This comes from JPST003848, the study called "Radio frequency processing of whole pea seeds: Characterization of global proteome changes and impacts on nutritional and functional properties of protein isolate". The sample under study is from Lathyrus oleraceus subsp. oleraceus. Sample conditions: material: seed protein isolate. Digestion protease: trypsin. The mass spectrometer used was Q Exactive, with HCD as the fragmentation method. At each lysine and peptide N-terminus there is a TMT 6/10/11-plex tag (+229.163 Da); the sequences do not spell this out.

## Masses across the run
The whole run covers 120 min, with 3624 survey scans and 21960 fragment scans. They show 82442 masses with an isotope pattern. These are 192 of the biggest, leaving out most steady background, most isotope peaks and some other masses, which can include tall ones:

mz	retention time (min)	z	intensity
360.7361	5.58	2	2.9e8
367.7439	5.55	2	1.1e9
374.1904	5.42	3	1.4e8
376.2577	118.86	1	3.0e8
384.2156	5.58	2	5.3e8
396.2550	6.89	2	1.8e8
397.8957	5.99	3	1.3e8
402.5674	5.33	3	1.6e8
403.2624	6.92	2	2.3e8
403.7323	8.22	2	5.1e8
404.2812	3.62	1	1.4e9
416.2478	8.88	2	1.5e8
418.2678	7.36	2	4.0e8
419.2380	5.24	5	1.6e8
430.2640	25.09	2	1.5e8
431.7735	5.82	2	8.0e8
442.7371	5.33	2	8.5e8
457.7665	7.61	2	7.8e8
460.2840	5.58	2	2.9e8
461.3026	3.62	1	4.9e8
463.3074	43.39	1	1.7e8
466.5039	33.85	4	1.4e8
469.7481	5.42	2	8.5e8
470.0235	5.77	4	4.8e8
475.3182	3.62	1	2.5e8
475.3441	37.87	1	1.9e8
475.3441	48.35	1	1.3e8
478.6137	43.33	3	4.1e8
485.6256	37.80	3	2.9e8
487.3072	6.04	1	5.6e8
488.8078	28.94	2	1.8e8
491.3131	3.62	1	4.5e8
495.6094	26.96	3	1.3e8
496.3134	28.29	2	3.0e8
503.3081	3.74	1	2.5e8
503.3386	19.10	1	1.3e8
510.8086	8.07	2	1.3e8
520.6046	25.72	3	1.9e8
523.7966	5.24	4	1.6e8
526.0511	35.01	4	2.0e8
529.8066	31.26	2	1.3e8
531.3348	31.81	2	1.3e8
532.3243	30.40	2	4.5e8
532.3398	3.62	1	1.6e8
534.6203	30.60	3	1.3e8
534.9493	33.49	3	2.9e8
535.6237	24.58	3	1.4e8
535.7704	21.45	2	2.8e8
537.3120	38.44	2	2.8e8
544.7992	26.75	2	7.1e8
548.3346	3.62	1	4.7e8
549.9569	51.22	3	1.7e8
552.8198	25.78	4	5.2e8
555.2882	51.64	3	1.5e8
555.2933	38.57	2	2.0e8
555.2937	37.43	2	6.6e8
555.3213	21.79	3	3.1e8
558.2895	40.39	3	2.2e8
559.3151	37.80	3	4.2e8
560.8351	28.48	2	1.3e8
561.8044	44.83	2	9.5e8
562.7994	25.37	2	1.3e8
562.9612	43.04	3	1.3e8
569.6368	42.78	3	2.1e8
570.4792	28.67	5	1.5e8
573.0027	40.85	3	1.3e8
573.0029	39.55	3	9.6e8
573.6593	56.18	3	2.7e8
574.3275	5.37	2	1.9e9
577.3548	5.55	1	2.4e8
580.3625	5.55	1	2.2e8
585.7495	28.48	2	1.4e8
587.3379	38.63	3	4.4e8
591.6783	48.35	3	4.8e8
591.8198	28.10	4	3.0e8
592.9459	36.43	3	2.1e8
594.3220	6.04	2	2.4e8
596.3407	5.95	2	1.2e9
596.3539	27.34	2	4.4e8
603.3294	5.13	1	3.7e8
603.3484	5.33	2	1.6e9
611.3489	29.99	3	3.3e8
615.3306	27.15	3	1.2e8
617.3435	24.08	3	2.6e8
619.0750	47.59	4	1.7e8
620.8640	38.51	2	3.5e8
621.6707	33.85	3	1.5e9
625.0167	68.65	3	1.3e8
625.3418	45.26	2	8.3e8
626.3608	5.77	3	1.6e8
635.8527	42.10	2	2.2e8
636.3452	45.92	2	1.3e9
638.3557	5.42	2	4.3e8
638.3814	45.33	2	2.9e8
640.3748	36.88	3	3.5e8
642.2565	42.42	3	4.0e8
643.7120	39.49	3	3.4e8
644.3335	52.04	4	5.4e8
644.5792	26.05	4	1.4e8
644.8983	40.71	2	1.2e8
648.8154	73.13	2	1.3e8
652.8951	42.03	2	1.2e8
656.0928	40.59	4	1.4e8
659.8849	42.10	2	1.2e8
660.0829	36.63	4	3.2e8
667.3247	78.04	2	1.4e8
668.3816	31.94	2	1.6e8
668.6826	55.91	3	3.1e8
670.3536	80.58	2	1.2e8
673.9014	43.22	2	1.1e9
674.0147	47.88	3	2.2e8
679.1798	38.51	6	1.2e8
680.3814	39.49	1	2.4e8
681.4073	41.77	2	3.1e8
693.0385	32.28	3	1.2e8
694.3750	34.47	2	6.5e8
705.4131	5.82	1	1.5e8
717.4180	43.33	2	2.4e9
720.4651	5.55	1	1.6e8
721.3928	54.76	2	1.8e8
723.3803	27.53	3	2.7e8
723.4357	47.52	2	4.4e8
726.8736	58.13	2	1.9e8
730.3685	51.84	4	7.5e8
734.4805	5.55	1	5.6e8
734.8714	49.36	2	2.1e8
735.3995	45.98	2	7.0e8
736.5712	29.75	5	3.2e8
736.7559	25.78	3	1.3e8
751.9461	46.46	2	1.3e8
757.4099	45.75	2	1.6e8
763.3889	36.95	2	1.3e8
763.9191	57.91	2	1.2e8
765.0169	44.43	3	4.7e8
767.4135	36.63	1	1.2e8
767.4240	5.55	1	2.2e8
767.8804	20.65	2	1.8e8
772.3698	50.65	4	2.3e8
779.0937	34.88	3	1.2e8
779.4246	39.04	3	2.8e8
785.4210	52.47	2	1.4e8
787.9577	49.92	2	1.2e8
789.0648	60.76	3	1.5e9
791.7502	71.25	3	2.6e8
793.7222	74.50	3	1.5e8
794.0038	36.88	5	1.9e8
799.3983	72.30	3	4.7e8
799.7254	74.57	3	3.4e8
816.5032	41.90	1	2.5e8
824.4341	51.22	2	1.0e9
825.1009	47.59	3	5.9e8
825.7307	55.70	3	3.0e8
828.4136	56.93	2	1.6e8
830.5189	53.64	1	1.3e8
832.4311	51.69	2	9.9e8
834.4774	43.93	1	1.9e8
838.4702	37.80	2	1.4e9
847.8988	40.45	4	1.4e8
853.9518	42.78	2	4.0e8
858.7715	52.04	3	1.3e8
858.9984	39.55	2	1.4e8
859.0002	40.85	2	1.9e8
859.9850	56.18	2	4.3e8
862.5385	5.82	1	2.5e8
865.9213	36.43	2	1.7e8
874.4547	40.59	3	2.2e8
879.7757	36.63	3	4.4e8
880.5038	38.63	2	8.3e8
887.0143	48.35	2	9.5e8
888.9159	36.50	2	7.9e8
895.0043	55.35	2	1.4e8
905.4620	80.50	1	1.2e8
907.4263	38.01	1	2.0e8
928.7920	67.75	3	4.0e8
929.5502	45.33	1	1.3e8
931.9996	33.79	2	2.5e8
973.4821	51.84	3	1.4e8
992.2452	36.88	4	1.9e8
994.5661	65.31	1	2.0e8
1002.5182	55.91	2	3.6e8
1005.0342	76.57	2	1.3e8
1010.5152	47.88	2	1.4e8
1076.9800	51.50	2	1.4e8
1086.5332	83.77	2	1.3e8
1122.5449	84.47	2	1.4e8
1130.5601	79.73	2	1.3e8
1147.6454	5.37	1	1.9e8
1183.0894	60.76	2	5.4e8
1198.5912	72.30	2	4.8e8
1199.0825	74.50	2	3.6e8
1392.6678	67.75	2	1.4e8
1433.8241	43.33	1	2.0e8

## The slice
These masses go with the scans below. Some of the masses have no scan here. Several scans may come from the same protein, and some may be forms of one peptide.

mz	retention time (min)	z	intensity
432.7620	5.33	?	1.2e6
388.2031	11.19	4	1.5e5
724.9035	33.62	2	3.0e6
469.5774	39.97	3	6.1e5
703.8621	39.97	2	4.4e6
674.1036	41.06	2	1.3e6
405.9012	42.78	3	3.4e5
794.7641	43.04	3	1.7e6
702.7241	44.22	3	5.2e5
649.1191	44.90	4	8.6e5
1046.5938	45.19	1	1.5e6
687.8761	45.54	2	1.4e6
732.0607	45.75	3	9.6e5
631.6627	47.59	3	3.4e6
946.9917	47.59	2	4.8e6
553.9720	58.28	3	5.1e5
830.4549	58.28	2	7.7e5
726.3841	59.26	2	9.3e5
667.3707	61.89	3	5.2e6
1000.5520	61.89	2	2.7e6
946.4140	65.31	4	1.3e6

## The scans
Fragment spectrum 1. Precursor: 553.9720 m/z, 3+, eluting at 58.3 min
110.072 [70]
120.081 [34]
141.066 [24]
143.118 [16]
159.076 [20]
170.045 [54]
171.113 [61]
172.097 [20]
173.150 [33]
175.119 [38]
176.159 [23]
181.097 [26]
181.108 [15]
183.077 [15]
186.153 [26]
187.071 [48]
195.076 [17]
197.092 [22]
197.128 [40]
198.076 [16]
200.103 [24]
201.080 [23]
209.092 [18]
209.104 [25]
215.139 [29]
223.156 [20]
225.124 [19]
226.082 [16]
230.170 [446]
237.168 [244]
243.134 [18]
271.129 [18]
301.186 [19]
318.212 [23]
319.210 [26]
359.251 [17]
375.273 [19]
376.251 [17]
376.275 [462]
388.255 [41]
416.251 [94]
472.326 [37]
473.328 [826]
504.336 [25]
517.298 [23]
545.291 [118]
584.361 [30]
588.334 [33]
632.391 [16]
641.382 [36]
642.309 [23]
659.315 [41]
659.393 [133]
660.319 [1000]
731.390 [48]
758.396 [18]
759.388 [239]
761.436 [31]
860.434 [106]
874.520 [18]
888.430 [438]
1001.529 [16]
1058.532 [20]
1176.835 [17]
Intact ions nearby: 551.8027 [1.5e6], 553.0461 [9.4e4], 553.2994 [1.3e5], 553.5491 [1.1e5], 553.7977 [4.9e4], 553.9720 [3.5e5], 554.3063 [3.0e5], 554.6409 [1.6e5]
Peptide: WEDVEIGEPK - confident
From: Probable quinone oxidoreductase (KIW84_076259, A0A9D4VXP2)
Marked peaks:
internal IG-CO 143.118
internal GE-CO 159.076
internal IG 171.113
internal GE 187.071
internal EI-CO 215.139
internal EI-H2O 225.124
intact tag 230.170
y2++ 237.168
internal EI 243.134
y1-NH3 359.251
y1 376.275
a1 388.255
b1 416.251
y2 473.328
a2 517.298
b2 545.291
y3-H2O 584.361
y4-H2O 641.382
b3-H2O 642.309
y4 659.393
b3 660.319
a4 731.390
b4 759.388
a5 860.434
b5 888.430
b7 1058.532

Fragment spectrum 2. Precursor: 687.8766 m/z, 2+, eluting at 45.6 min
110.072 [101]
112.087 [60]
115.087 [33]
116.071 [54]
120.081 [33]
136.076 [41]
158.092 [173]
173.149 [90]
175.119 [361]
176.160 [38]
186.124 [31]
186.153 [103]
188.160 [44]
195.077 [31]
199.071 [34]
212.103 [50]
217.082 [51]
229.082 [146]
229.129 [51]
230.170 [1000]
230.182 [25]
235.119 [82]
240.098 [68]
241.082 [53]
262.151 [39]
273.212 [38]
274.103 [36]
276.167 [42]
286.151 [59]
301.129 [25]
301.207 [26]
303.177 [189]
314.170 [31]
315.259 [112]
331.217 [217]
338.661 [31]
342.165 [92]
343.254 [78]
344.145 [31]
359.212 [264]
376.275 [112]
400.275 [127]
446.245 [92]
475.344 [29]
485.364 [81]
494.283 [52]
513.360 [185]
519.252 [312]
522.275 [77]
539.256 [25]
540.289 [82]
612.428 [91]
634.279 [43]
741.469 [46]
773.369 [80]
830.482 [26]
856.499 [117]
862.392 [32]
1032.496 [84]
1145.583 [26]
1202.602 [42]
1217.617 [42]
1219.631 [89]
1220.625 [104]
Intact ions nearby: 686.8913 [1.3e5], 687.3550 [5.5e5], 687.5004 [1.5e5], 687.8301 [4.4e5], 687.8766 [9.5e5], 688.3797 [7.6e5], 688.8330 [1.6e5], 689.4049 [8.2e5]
Peptide: LGLVEDSEGAR - confident
From: arginine--tRNA ligase (KIW84_030766, A0A9D5AWN3)
Marked peaks:
Imm-R-NH3 112.087
y1-NH3 158.092
y1 175.119
y2-NH3 229.129
intact tag 230.170
internal SEG 274.103
y3-NH3 286.151
y3 303.177
a1 315.259
b1 343.254
internal VED 344.145
b2 400.275
a3 485.364
b3 513.360
y5 519.252
b4 612.428
y6 634.279
b5 741.469
b6 856.499
y8 862.392
y10 1032.496

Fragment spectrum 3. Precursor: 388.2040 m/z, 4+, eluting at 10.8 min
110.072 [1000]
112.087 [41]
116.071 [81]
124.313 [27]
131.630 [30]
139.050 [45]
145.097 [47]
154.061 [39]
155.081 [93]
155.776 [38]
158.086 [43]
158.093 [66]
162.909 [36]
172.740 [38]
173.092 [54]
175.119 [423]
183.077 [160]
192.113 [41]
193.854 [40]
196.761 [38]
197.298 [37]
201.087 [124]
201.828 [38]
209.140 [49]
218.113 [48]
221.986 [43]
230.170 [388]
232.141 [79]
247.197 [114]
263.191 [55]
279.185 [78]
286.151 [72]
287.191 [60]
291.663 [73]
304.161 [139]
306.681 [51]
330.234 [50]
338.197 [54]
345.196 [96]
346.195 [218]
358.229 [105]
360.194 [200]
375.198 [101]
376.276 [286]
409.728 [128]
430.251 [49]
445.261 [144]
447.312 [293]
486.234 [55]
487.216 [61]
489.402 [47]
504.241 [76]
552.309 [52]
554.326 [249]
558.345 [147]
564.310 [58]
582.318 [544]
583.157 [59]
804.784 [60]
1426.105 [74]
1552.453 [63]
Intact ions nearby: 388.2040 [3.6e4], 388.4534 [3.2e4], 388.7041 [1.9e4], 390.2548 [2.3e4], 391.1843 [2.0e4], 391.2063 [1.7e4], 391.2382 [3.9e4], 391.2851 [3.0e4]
Peptide: GASHHVLDEAER - confident
From: CCT-beta (KIW84_034237, A0A9D4XY30)
Marked peaks:
Imm-H 110.072
Imm-R-NH3 112.087
y1-NH3 158.093
internal EA-CO 173.092
y1 175.119
internal EA-H2O 183.077
internal EA 201.087
intact tag 230.170
y2-H2O 286.151
b1 287.191
b4++ 291.663
y2 304.161
a2 330.234
b2 358.229
b5++ 360.194
y3 375.198
b6++ 409.728
b3 445.261
y4-H2O 486.234
y4-NH3 487.216
y4 504.241
a4 554.326
b4-H2O 564.310
b4 582.318

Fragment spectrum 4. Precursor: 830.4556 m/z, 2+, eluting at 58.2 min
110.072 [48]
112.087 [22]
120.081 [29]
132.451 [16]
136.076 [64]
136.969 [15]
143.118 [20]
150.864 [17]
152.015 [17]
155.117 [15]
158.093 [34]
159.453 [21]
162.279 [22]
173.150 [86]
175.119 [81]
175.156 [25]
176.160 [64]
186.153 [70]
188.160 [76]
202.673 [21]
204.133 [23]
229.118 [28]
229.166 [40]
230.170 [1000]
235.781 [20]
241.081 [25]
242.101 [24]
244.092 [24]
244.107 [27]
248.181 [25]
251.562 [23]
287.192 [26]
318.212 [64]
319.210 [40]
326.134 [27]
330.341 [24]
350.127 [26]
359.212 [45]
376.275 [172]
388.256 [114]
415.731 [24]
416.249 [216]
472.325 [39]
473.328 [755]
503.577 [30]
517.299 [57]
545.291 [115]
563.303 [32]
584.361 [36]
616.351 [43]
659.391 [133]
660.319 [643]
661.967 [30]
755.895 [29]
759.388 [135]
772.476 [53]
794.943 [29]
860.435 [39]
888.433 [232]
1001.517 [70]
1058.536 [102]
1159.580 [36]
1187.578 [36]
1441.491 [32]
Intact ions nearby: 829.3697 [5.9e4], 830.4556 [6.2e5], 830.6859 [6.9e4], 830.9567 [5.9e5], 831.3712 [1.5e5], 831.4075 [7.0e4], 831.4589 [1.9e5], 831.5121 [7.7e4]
Same neutral mass as scan 1, in a different charge state and at about the same time. Shared peaks include scan 1's b2, b3, b4, b5, b7, y1, y2 and y4.
Peptide: WEDVEIGEPK - confident
From: Probable quinone oxidoreductase (KIW84_076259, A0A9D4VXP2)
Marked peaks:
internal VE 229.118
intact tag 230.170
y1 376.275
a1 388.256
b1 416.249
y2 473.328
a2 517.299
b2 545.291
y3-H2O 584.361
y4 659.391
b3 660.319
b4 759.388
y5 772.476
a5 860.435
b5 888.433
b6 1001.517
b7 1058.536
a8 1159.580
b8 1187.578

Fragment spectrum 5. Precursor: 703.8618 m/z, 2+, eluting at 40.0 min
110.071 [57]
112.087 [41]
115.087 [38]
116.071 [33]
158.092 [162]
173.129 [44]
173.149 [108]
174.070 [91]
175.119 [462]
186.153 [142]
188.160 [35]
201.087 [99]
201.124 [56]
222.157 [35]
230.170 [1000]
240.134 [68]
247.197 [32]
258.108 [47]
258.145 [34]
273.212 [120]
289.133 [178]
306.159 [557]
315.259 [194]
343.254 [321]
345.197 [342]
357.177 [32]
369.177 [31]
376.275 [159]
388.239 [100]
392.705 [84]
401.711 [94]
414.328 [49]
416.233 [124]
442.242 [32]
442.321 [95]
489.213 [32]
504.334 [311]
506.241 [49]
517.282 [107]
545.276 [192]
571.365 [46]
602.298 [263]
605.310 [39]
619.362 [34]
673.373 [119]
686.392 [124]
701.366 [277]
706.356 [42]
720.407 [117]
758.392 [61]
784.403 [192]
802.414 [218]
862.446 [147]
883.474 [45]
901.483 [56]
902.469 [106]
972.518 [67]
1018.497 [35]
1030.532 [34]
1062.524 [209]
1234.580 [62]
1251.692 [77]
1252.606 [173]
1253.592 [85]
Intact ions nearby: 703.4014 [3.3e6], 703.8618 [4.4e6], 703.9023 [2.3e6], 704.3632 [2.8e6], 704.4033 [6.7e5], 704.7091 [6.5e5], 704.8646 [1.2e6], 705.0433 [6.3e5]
Peptide: DAEGVTVAEMR - confident
From: SMP domain-containing protein (KIW84_063984, A0A9D5A5J4)
Marked peaks:
Imm-R-NH3 112.087
y1-NH3 158.092
internal VT-CO 173.129
y1 175.119
internal AE 201.087
internal VT 201.124
intact tag 230.170
internal GVT-H2O 240.134
internal AEG 258.108
internal GVT 258.145
y2-NH3 289.133
y2 306.159
b1 345.197
internal AEGV 357.177
a2 388.239
b2 416.233
y4-NH3 489.213
y4 506.241
a3 517.282
b3 545.276
b4 602.298
y5 605.310
a5 673.373
b5 701.366
y6 706.356
b6-H2O 784.403
b6 802.414
y8 862.446
b7-H2O 883.474
b7 901.483
b8 972.518
y10 1062.524

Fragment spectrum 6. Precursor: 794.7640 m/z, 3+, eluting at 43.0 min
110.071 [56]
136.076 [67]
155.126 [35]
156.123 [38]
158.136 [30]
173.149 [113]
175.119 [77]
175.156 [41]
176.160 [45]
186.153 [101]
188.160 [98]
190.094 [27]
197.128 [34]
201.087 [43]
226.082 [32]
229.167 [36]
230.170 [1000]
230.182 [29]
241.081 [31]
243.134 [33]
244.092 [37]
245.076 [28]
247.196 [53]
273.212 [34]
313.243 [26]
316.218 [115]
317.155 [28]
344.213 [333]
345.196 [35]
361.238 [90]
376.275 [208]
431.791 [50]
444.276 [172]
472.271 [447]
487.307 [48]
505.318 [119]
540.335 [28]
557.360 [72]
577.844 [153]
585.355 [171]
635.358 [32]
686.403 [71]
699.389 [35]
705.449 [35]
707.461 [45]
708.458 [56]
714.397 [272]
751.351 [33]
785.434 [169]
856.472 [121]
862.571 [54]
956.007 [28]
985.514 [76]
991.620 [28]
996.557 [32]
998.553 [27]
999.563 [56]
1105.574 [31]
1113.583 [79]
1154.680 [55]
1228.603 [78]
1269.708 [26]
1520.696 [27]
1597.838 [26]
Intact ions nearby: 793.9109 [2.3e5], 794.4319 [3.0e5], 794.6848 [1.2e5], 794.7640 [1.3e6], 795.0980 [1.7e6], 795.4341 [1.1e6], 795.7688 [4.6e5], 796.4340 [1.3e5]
Peptide: NQIEAAEQDYEKEK - confident
From: a variant or close relative of RuBisCO large subunit-binding protein subunit beta, chloroplastic (P08927)
Marked peaks:
Imm-Y 136.076
internal EA 201.087
intact tag 230.170
internal IE 243.134
internal QD 244.092
a1 316.218
b1 344.213
y1 376.275
y3++ 431.791
a2 444.276
b2 472.271
y2-H2O 487.307
y2 505.318
a3 557.360
y5++ 577.844
b3 585.355
y6++ 635.358
a4 686.403
y7++ 699.389
b4 714.397
b5 785.434
b6 856.472
y3 862.571
y12++ 956.007
b7 985.514
y4 991.620
y5 1154.680
b9 1228.603
y6 1269.708
b11 1520.696
y9 1597.838

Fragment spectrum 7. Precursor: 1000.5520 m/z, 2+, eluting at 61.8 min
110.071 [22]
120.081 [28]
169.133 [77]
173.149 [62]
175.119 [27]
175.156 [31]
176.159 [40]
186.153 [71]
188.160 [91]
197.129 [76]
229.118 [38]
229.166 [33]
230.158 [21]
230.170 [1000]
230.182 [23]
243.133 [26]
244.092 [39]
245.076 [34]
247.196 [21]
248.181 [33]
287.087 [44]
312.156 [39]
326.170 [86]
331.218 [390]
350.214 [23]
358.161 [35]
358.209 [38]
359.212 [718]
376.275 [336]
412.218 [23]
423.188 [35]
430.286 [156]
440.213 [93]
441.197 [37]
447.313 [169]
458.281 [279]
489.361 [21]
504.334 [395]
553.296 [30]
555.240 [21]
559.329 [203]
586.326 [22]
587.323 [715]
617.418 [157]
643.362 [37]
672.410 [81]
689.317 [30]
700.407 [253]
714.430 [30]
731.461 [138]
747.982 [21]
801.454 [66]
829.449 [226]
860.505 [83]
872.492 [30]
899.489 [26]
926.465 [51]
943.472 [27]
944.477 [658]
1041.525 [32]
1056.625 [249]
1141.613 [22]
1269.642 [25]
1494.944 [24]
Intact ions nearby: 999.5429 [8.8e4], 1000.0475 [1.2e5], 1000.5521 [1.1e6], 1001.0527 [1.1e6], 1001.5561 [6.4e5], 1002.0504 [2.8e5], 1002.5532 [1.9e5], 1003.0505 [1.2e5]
Peptide: EVELEDPVENIGAK - confident
From: RuBisCO large subunit-binding protein subunit beta, chloroplastic (P08927)
Marked peaks:
internal PV-CO 169.133
internal PV 197.129
internal VE 229.118
intact tag 230.170
internal EL 243.133
internal EN 244.092
internal ED 245.076
internal DPV 312.156
internal PVE 326.170
a1 331.218
internal LED 358.161
b1 359.212
y1 376.275
a2 430.286
internal PVEN 440.213
internal EDPV 441.197
y2 447.313
b2 458.281
y3 504.334
internal PVENI 553.296
a3 559.329
y9++ 586.326
b3 587.323
y4 617.418
a4 672.410
b4 700.407
y5-NH3 714.430
y5 731.461
a5 801.454
b5 829.449
y6 860.505
b6-H2O 926.465
b6 944.477
b7 1041.525
y8 1056.625
b9 1269.642

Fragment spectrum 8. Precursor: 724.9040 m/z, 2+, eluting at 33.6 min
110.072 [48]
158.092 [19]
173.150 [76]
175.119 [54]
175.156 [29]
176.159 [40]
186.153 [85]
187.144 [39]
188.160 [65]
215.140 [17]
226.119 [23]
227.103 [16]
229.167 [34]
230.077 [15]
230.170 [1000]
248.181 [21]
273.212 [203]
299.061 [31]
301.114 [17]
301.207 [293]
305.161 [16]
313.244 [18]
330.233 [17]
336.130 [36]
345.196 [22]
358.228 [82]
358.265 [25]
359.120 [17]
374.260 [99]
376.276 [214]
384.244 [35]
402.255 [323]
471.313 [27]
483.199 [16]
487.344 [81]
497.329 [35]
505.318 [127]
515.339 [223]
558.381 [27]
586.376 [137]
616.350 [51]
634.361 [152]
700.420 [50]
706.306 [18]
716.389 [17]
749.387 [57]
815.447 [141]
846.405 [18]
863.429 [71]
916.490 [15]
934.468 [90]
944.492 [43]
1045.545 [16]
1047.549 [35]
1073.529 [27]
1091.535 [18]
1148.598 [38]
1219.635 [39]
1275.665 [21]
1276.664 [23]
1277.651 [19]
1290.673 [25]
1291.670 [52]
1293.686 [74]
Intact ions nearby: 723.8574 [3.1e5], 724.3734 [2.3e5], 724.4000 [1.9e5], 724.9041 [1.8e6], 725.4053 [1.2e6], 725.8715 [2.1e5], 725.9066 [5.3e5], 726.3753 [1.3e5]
Peptide: ATLANDEEK - confident
From: a variant or close relative of RuBisCO large subunit-binding protein subunit beta, chloroplastic (P08927)
Marked peaks:
internal TL-CO 187.144
internal TL 215.140
internal ND 230.077
intact tag 230.170
a1 273.212
internal AND 301.114
b1 301.207
y1-H2O 358.265
internal NDE 359.120
a2 374.260
y1 376.276
b2-H2O 384.244
b2 402.255
a3 487.344
b3-H2O 497.329
y2 505.318
b3 515.339
a4 558.381
b4 586.376
y3-H2O 616.350
y3 634.361
b5 700.420
parent-NH3++ 716.389
y4 749.387
b6 815.447
y5-NH3 846.405
y5 863.429
a7 916.490
y6 934.468
b7 944.492
y7 1047.549
b8 1073.529
y8 1148.598

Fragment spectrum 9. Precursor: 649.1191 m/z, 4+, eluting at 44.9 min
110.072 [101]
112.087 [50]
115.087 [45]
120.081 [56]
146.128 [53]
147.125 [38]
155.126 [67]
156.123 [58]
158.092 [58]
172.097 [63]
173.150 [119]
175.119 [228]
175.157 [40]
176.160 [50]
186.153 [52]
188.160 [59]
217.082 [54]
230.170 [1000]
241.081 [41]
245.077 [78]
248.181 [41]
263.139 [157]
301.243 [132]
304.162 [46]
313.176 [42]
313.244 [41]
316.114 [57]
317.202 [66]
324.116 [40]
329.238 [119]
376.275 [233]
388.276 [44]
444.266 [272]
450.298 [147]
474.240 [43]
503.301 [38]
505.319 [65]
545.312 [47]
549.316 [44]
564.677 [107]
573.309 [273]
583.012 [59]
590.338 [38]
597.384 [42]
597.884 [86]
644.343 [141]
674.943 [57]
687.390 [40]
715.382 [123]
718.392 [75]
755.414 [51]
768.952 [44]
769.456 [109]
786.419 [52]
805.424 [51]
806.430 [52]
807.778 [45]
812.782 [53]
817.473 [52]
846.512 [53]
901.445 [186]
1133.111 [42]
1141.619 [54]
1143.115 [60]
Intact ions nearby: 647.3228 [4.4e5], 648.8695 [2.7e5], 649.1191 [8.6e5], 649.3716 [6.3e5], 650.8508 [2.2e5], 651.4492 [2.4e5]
Peptide: VDEAAADVEDEKKEK isolated at M+1 - confident
From: Centromere/microtubule-binding protein cbf5 (KIW84_073969, A0A9D4VRF9)
Marked peaks:
intact tag 230.170
a1 301.243
internal DEA 316.114
b1 329.238
y1 376.275
b2 444.266
y5+++ 450.298
y2 505.319
a3 545.312
y8+++ 564.677
b3 573.309
b4 644.343
y5++ 674.943
a5 687.390
b5 715.382
y14+++ 755.414
b6 786.419
y8++ 846.512
b7 901.445

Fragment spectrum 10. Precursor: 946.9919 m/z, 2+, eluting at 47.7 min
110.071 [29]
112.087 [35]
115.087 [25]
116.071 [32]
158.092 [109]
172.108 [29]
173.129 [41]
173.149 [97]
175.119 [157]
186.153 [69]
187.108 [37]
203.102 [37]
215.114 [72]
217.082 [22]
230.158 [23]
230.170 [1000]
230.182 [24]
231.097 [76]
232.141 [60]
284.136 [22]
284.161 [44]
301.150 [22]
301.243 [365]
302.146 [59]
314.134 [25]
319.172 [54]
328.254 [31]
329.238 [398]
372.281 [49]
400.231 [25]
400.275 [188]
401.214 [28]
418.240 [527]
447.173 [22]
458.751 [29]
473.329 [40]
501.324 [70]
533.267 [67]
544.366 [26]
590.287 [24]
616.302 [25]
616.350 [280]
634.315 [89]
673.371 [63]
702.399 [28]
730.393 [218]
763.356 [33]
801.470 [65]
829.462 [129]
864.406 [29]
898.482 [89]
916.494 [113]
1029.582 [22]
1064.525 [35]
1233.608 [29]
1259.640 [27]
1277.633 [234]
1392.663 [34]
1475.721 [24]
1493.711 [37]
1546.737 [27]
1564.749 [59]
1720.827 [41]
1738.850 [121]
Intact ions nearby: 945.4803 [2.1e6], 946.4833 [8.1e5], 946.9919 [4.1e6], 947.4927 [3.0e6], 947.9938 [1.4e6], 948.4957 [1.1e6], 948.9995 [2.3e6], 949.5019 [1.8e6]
Peptide: VATDGGVSITETDVSGR - confident
From: SMP domain-containing protein (KIW84_063984, A0A9D5A5J4)
Marked peaks:
Imm-R-NH3 112.087
y1-NH3 158.092
y1 175.119
internal VS 187.108
internal TE-CO 203.102
y2-NH3 215.114
internal TD 217.082
intact tag 230.170
internal TE 231.097
y2 232.141
internal GGVS 301.150
a1 301.243
y3-NH3 302.146
y3 319.172
b1 329.238
a2 372.281
y4-H2O 400.231
b2 400.275
y4-NH3 401.214
y4 418.240
internal TETD 447.173
a3 473.329
b3 501.324
y5 533.267
y6-H2O 616.302
b4 616.350
y6 634.315
b5 673.371
a6 702.399
b6 730.393
y7 763.356
a7 801.470
b7 829.462
y8 864.406
b8-H2O 898.482
b8 916.494
b9 1029.582
y10 1064.525
y13 1277.633
y14 1392.663
y15 1493.711
y16-H2O 1546.737
y16 1564.749

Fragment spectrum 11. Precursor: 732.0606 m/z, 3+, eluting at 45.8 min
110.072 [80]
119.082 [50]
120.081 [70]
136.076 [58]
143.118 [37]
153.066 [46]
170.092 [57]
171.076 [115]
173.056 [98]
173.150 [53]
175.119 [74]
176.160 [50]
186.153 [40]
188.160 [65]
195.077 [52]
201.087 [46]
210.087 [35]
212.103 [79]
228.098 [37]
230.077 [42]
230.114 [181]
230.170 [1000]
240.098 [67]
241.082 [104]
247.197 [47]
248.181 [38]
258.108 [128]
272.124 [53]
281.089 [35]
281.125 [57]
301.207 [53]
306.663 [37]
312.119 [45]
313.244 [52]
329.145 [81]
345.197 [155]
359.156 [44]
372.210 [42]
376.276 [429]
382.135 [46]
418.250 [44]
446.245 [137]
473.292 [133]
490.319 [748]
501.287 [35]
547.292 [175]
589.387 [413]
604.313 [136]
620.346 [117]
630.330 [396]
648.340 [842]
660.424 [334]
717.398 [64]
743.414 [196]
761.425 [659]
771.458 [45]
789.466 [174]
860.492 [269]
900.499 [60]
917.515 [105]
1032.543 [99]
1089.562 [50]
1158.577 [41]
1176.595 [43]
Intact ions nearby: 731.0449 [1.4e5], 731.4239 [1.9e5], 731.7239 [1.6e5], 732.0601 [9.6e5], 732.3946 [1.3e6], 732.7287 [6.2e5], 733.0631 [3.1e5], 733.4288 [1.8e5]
Peptide: DTTTIVGDGSTQEAVNK - confident
From: RuBisCO large subunit-binding protein subunit beta, chloroplastic (P08927)
Marked peaks:
internal GD 173.056
internal EA 201.087
internal TQ-H2O 212.103
internal GDG 230.077
internal TQ 230.114
intact tag 230.170
internal QE-H2O 240.098
internal QE 258.108
internal VGD 272.124
internal QEA 329.145
b1 345.197
internal TQE 359.156
y1 376.276
a2 418.250
b2 446.245
y2-NH3 473.292
y2 490.319
b3 547.292
y3 589.387
a4 620.346
b4-H2O 630.330
b4 648.340
y4 660.424
b5-H2O 743.414
b5 761.425
y5-H2O 771.458
y5 789.466
b6 860.492
y6-NH3 900.499
b7 917.515
b8 1032.543
b9 1089.562
b10-H2O 1158.577
b10 1176.595

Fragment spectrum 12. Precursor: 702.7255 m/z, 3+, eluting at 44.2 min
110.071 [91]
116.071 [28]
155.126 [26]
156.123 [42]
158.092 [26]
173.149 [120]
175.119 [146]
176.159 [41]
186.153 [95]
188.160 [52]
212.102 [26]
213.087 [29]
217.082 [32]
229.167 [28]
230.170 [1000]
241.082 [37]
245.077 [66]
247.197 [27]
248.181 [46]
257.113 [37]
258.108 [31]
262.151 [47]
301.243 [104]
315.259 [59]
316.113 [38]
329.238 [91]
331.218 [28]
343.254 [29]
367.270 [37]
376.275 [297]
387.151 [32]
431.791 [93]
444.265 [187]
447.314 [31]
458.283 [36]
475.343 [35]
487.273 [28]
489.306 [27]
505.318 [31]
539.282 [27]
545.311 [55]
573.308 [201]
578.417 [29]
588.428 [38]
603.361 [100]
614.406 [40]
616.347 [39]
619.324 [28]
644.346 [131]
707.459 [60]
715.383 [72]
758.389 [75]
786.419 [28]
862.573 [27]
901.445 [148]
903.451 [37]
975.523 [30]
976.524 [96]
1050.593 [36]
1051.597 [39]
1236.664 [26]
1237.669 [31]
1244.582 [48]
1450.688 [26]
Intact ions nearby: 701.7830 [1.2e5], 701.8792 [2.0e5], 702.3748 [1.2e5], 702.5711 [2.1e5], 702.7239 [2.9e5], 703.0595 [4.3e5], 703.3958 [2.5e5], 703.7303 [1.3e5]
Peptide: VDEAAADVEDEKK - confident
From: Centromere/microtubule-binding protein cbf5 (KIW84_073969, A0A9D4VRF9)
Marked peaks:
intact tag 230.170
internal AAD 258.108
a1 301.243
internal DEA 316.113
b1 329.238
y2++ 367.270
y1 376.275
internal DEAA 387.151
y3++ 431.791
b2 444.265
y4++ 489.306
a3 545.311
b3 573.308
y6++ 603.361
a4 616.347
b4 644.346
b5 715.383
b6 786.419
y3 862.573
b7 901.445
b10 1244.582

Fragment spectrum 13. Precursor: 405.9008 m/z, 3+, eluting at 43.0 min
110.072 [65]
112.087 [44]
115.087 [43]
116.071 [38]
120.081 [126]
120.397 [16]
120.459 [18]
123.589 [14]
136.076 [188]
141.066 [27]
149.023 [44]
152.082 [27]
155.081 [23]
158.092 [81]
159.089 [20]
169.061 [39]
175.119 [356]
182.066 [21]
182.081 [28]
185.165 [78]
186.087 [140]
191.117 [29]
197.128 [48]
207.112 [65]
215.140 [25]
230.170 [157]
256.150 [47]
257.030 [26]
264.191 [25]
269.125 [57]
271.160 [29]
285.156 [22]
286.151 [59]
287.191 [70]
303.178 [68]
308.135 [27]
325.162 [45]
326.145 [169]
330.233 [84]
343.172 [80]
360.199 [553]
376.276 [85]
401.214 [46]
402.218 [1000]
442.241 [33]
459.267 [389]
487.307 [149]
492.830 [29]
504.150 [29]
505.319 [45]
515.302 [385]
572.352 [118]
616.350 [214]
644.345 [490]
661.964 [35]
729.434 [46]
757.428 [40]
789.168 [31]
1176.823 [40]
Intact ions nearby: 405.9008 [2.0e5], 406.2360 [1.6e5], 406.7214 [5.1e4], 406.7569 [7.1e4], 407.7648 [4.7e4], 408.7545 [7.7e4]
Peptide: GDLELVGQR - leaning
Marked peaks:
Imm-R-NH3 112.087
y1-NH3 158.092
y1 175.119
internal GQ 186.087
intact tag 230.170
internal VGQ 285.156
y2-NH3 286.151
b1 287.191
y2 303.178
y3-NH3 343.172
y3 360.199
b2 402.218
y4-NH3 442.241
y4 459.267
a3 487.307
b3 515.302
y5 572.352
a4 616.350
b4 644.345
a5 729.434
b5 757.428

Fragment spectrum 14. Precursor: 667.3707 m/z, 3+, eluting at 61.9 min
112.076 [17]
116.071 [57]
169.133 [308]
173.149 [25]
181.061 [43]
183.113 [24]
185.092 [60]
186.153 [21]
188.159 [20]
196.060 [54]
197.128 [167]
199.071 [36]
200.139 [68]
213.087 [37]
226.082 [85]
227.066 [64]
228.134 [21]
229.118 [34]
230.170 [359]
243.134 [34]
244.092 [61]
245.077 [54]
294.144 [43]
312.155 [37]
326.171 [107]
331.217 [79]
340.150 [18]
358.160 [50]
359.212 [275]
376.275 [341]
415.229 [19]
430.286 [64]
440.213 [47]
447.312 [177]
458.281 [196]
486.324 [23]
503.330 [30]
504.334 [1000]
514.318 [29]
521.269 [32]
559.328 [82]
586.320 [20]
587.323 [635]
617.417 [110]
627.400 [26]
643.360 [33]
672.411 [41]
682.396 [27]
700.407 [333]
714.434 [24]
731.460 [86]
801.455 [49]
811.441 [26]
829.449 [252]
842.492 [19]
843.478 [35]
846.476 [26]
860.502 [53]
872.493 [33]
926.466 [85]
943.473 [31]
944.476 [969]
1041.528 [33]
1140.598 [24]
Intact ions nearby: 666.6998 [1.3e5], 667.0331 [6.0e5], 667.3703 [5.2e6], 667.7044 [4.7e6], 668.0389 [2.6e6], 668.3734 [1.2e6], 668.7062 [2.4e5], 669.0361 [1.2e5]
The same neutral mass as scan 7, in a different charge state and at about the same time. The peaks in common include that scan's b6, b7, y1, y2, y3, y4, y5 and y6.
Peptide: EVELEDPVENIGAK - confident
From: RuBisCO large subunit-binding protein subunit beta, chloroplastic (P08927)
Marked peaks:
internal PV-CO 169.133
internal DP-CO 185.092
internal PV 197.128
internal NI-CO 200.139
internal DP 213.087
internal EN-H2O 226.082
internal ED-H2O 227.066
internal NI 228.134
internal VE 229.118
intact tag 230.170
internal EL 243.134
internal EN 244.092
internal ED 245.077
internal DPV 312.155
internal PVE 326.171
a1 331.217
internal LED-H2O 340.150
internal LED 358.160
b1 359.212
y1 376.275
a2 430.286
internal PVEN 440.213
y2 447.312
b2 458.281
y3-H2O 486.324
y3 504.334
a3 559.328
b3 587.323
y4 617.417
a4 672.411
b4-H2O 682.396
b4 700.407
y5-NH3 714.434
y5 731.460
a5 801.455
b5-H2O 811.441
b5 829.449
y6-H2O 842.492
y6-NH3 843.478
y6 860.502
b6-H2O 926.466
b6 944.476
b7 1041.528
b8 1140.598

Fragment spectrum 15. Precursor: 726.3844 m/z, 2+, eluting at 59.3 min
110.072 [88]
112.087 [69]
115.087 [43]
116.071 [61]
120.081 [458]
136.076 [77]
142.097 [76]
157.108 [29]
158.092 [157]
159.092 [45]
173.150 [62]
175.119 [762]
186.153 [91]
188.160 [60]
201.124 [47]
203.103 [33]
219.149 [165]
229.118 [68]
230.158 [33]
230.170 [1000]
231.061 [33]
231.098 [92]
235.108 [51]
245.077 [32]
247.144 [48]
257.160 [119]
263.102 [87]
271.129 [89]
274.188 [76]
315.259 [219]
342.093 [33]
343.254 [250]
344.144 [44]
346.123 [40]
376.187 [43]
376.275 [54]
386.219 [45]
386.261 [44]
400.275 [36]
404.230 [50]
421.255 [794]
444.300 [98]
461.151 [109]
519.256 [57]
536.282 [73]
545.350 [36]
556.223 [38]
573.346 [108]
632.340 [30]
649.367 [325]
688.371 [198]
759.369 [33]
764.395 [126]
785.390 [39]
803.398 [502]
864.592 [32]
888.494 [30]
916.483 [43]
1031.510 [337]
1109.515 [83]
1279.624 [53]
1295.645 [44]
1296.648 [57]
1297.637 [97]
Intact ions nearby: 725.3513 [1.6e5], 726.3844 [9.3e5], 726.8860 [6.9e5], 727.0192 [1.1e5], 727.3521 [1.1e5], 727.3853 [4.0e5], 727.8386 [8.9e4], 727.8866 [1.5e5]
Peptide: LTEDDIDFVR - confident
From: Nicotinate phosphoribosyltransferase (KIW84_042641, A0A9D4XFS7)
Marked peaks:
Imm-R-NH3 112.087
Imm-F 120.081
y1-H2O 157.108
y1-NH3 158.092
y1 175.119
internal DI-CO 201.124
internal TE-CO 203.103
internal FV-CO 219.149
internal DI 229.118
intact tag 230.170
internal DD 231.061
internal TE 231.098
internal DF-CO 235.108
internal ED 245.077
internal FV 247.144
y2-NH3 257.160
internal DF 263.102
y2 274.188
a1 315.259
b1 343.254
internal DDI 344.144
internal TED 346.123
internal IDF 376.187
y3-NH3 404.230
y3 421.255
b2 444.300
internal TEDD 461.151
y4-NH3 519.256
y4 536.282
a3 545.350
b3 573.346
y5-NH3 632.340
y5 649.367
b4 688.371
y6 764.395
b5-H2O 785.390
b5 803.398
b6 916.483
b7 1031.510
y9 1109.515

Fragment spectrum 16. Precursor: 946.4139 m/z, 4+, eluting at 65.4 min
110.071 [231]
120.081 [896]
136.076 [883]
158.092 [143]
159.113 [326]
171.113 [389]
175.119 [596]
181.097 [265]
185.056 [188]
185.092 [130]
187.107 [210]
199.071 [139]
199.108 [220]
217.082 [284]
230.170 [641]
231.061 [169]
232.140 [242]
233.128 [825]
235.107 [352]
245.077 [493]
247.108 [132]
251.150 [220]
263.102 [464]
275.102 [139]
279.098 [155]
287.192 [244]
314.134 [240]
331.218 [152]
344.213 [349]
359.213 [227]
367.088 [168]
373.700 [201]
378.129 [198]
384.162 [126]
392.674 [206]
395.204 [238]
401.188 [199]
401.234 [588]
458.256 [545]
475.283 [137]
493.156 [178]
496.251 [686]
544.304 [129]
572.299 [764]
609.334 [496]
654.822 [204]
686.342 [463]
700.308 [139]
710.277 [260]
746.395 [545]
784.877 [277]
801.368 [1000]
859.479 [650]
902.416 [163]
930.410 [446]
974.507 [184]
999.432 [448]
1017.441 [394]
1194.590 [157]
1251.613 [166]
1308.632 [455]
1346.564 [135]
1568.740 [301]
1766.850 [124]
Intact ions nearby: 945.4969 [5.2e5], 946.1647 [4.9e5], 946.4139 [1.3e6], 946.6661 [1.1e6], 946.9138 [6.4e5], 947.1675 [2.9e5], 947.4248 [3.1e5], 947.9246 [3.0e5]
Peptide: not identified

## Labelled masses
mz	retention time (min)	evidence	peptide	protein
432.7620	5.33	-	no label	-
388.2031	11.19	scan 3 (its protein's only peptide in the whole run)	GASHHVLDEAER	CCT-beta (A0A9D4XY30) (rests on one peptide)
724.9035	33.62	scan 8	ATLANDEEK	a variant or close relative of RuBisCO large subunit-binding protein subunit beta, chloroplastic (P08927)
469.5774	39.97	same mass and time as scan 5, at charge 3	DAEGVTVAEMR	SMP domain-containing protein (A0A9D5A5J4)
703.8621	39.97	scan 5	DAEGVTVAEMR	SMP domain-containing protein (A0A9D5A5J4)
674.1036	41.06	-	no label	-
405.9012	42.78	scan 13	GDLELVGQR (uncertain)	-
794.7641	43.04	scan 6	NQIEAAEQDYEKEK	a variant or close relative of RuBisCO large subunit-binding protein subunit beta, chloroplastic (P08927)
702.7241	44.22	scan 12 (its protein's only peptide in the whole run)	VDEAAADVEDEKK	Centromere/microtubule-binding protein cbf5 (A0A9D4VRF9) (rests on one peptide)
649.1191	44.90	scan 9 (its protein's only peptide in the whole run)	VDEAAADVEDEKKEK isolated at M+1	Centromere/microtubule-binding protein cbf5 (A0A9D4VRF9) (rests on one peptide)
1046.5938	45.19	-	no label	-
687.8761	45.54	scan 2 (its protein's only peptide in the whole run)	LGLVEDSEGAR	arginine--tRNA ligase (A0A9D5AWN3) (rests on one peptide)
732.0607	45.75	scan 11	DTTTIVGDGSTQEAVNK	RuBisCO large subunit-binding protein subunit beta, chloroplastic (P08927)
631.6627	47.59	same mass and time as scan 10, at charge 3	VATDGGVSITETDVSGR	SMP domain-containing protein (A0A9D5A5J4)
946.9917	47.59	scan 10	VATDGGVSITETDVSGR	SMP domain-containing protein (A0A9D5A5J4)
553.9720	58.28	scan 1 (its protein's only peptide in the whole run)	WEDVEIGEPK	Probable quinone oxidoreductase (A0A9D4VXP2) (rests on one peptide)
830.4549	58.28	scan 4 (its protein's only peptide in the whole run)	WEDVEIGEPK	Probable quinone oxidoreductase (A0A9D4VXP2) (rests on one peptide)
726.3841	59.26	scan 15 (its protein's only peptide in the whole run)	LTEDDIDFVR	Nicotinate phosphoribosyltransferase (A0A9D4XFS7) (rests on one peptide)
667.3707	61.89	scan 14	EVELEDPVENIGAK	RuBisCO large subunit-binding protein subunit beta, chloroplastic (P08927)
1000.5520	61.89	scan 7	EVELEDPVENIGAK	RuBisCO large subunit-binding protein subunit beta, chloroplastic (P08927)
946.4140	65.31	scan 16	no label	-

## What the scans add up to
- Scans 5 and 10: 2 peptides of SMP domain-containing protein (KIW84_063984, A0A9D5A5J4). These scans cover residues 78-94 and 227-237 of its 265 residues.
- Scans 6, 7, 8, 11 and 14: 4 peptides of RuBisCO large subunit-binding protein subunit beta, chloroplastic (P08927) or of its close relatives.
- Scans 9 and 12: 2 peptides of Centromere/microtubule-binding protein cbf5 (KIW84_073969, A0A9D4VRF9). These scans cover residues 487-501 of its 611 residues.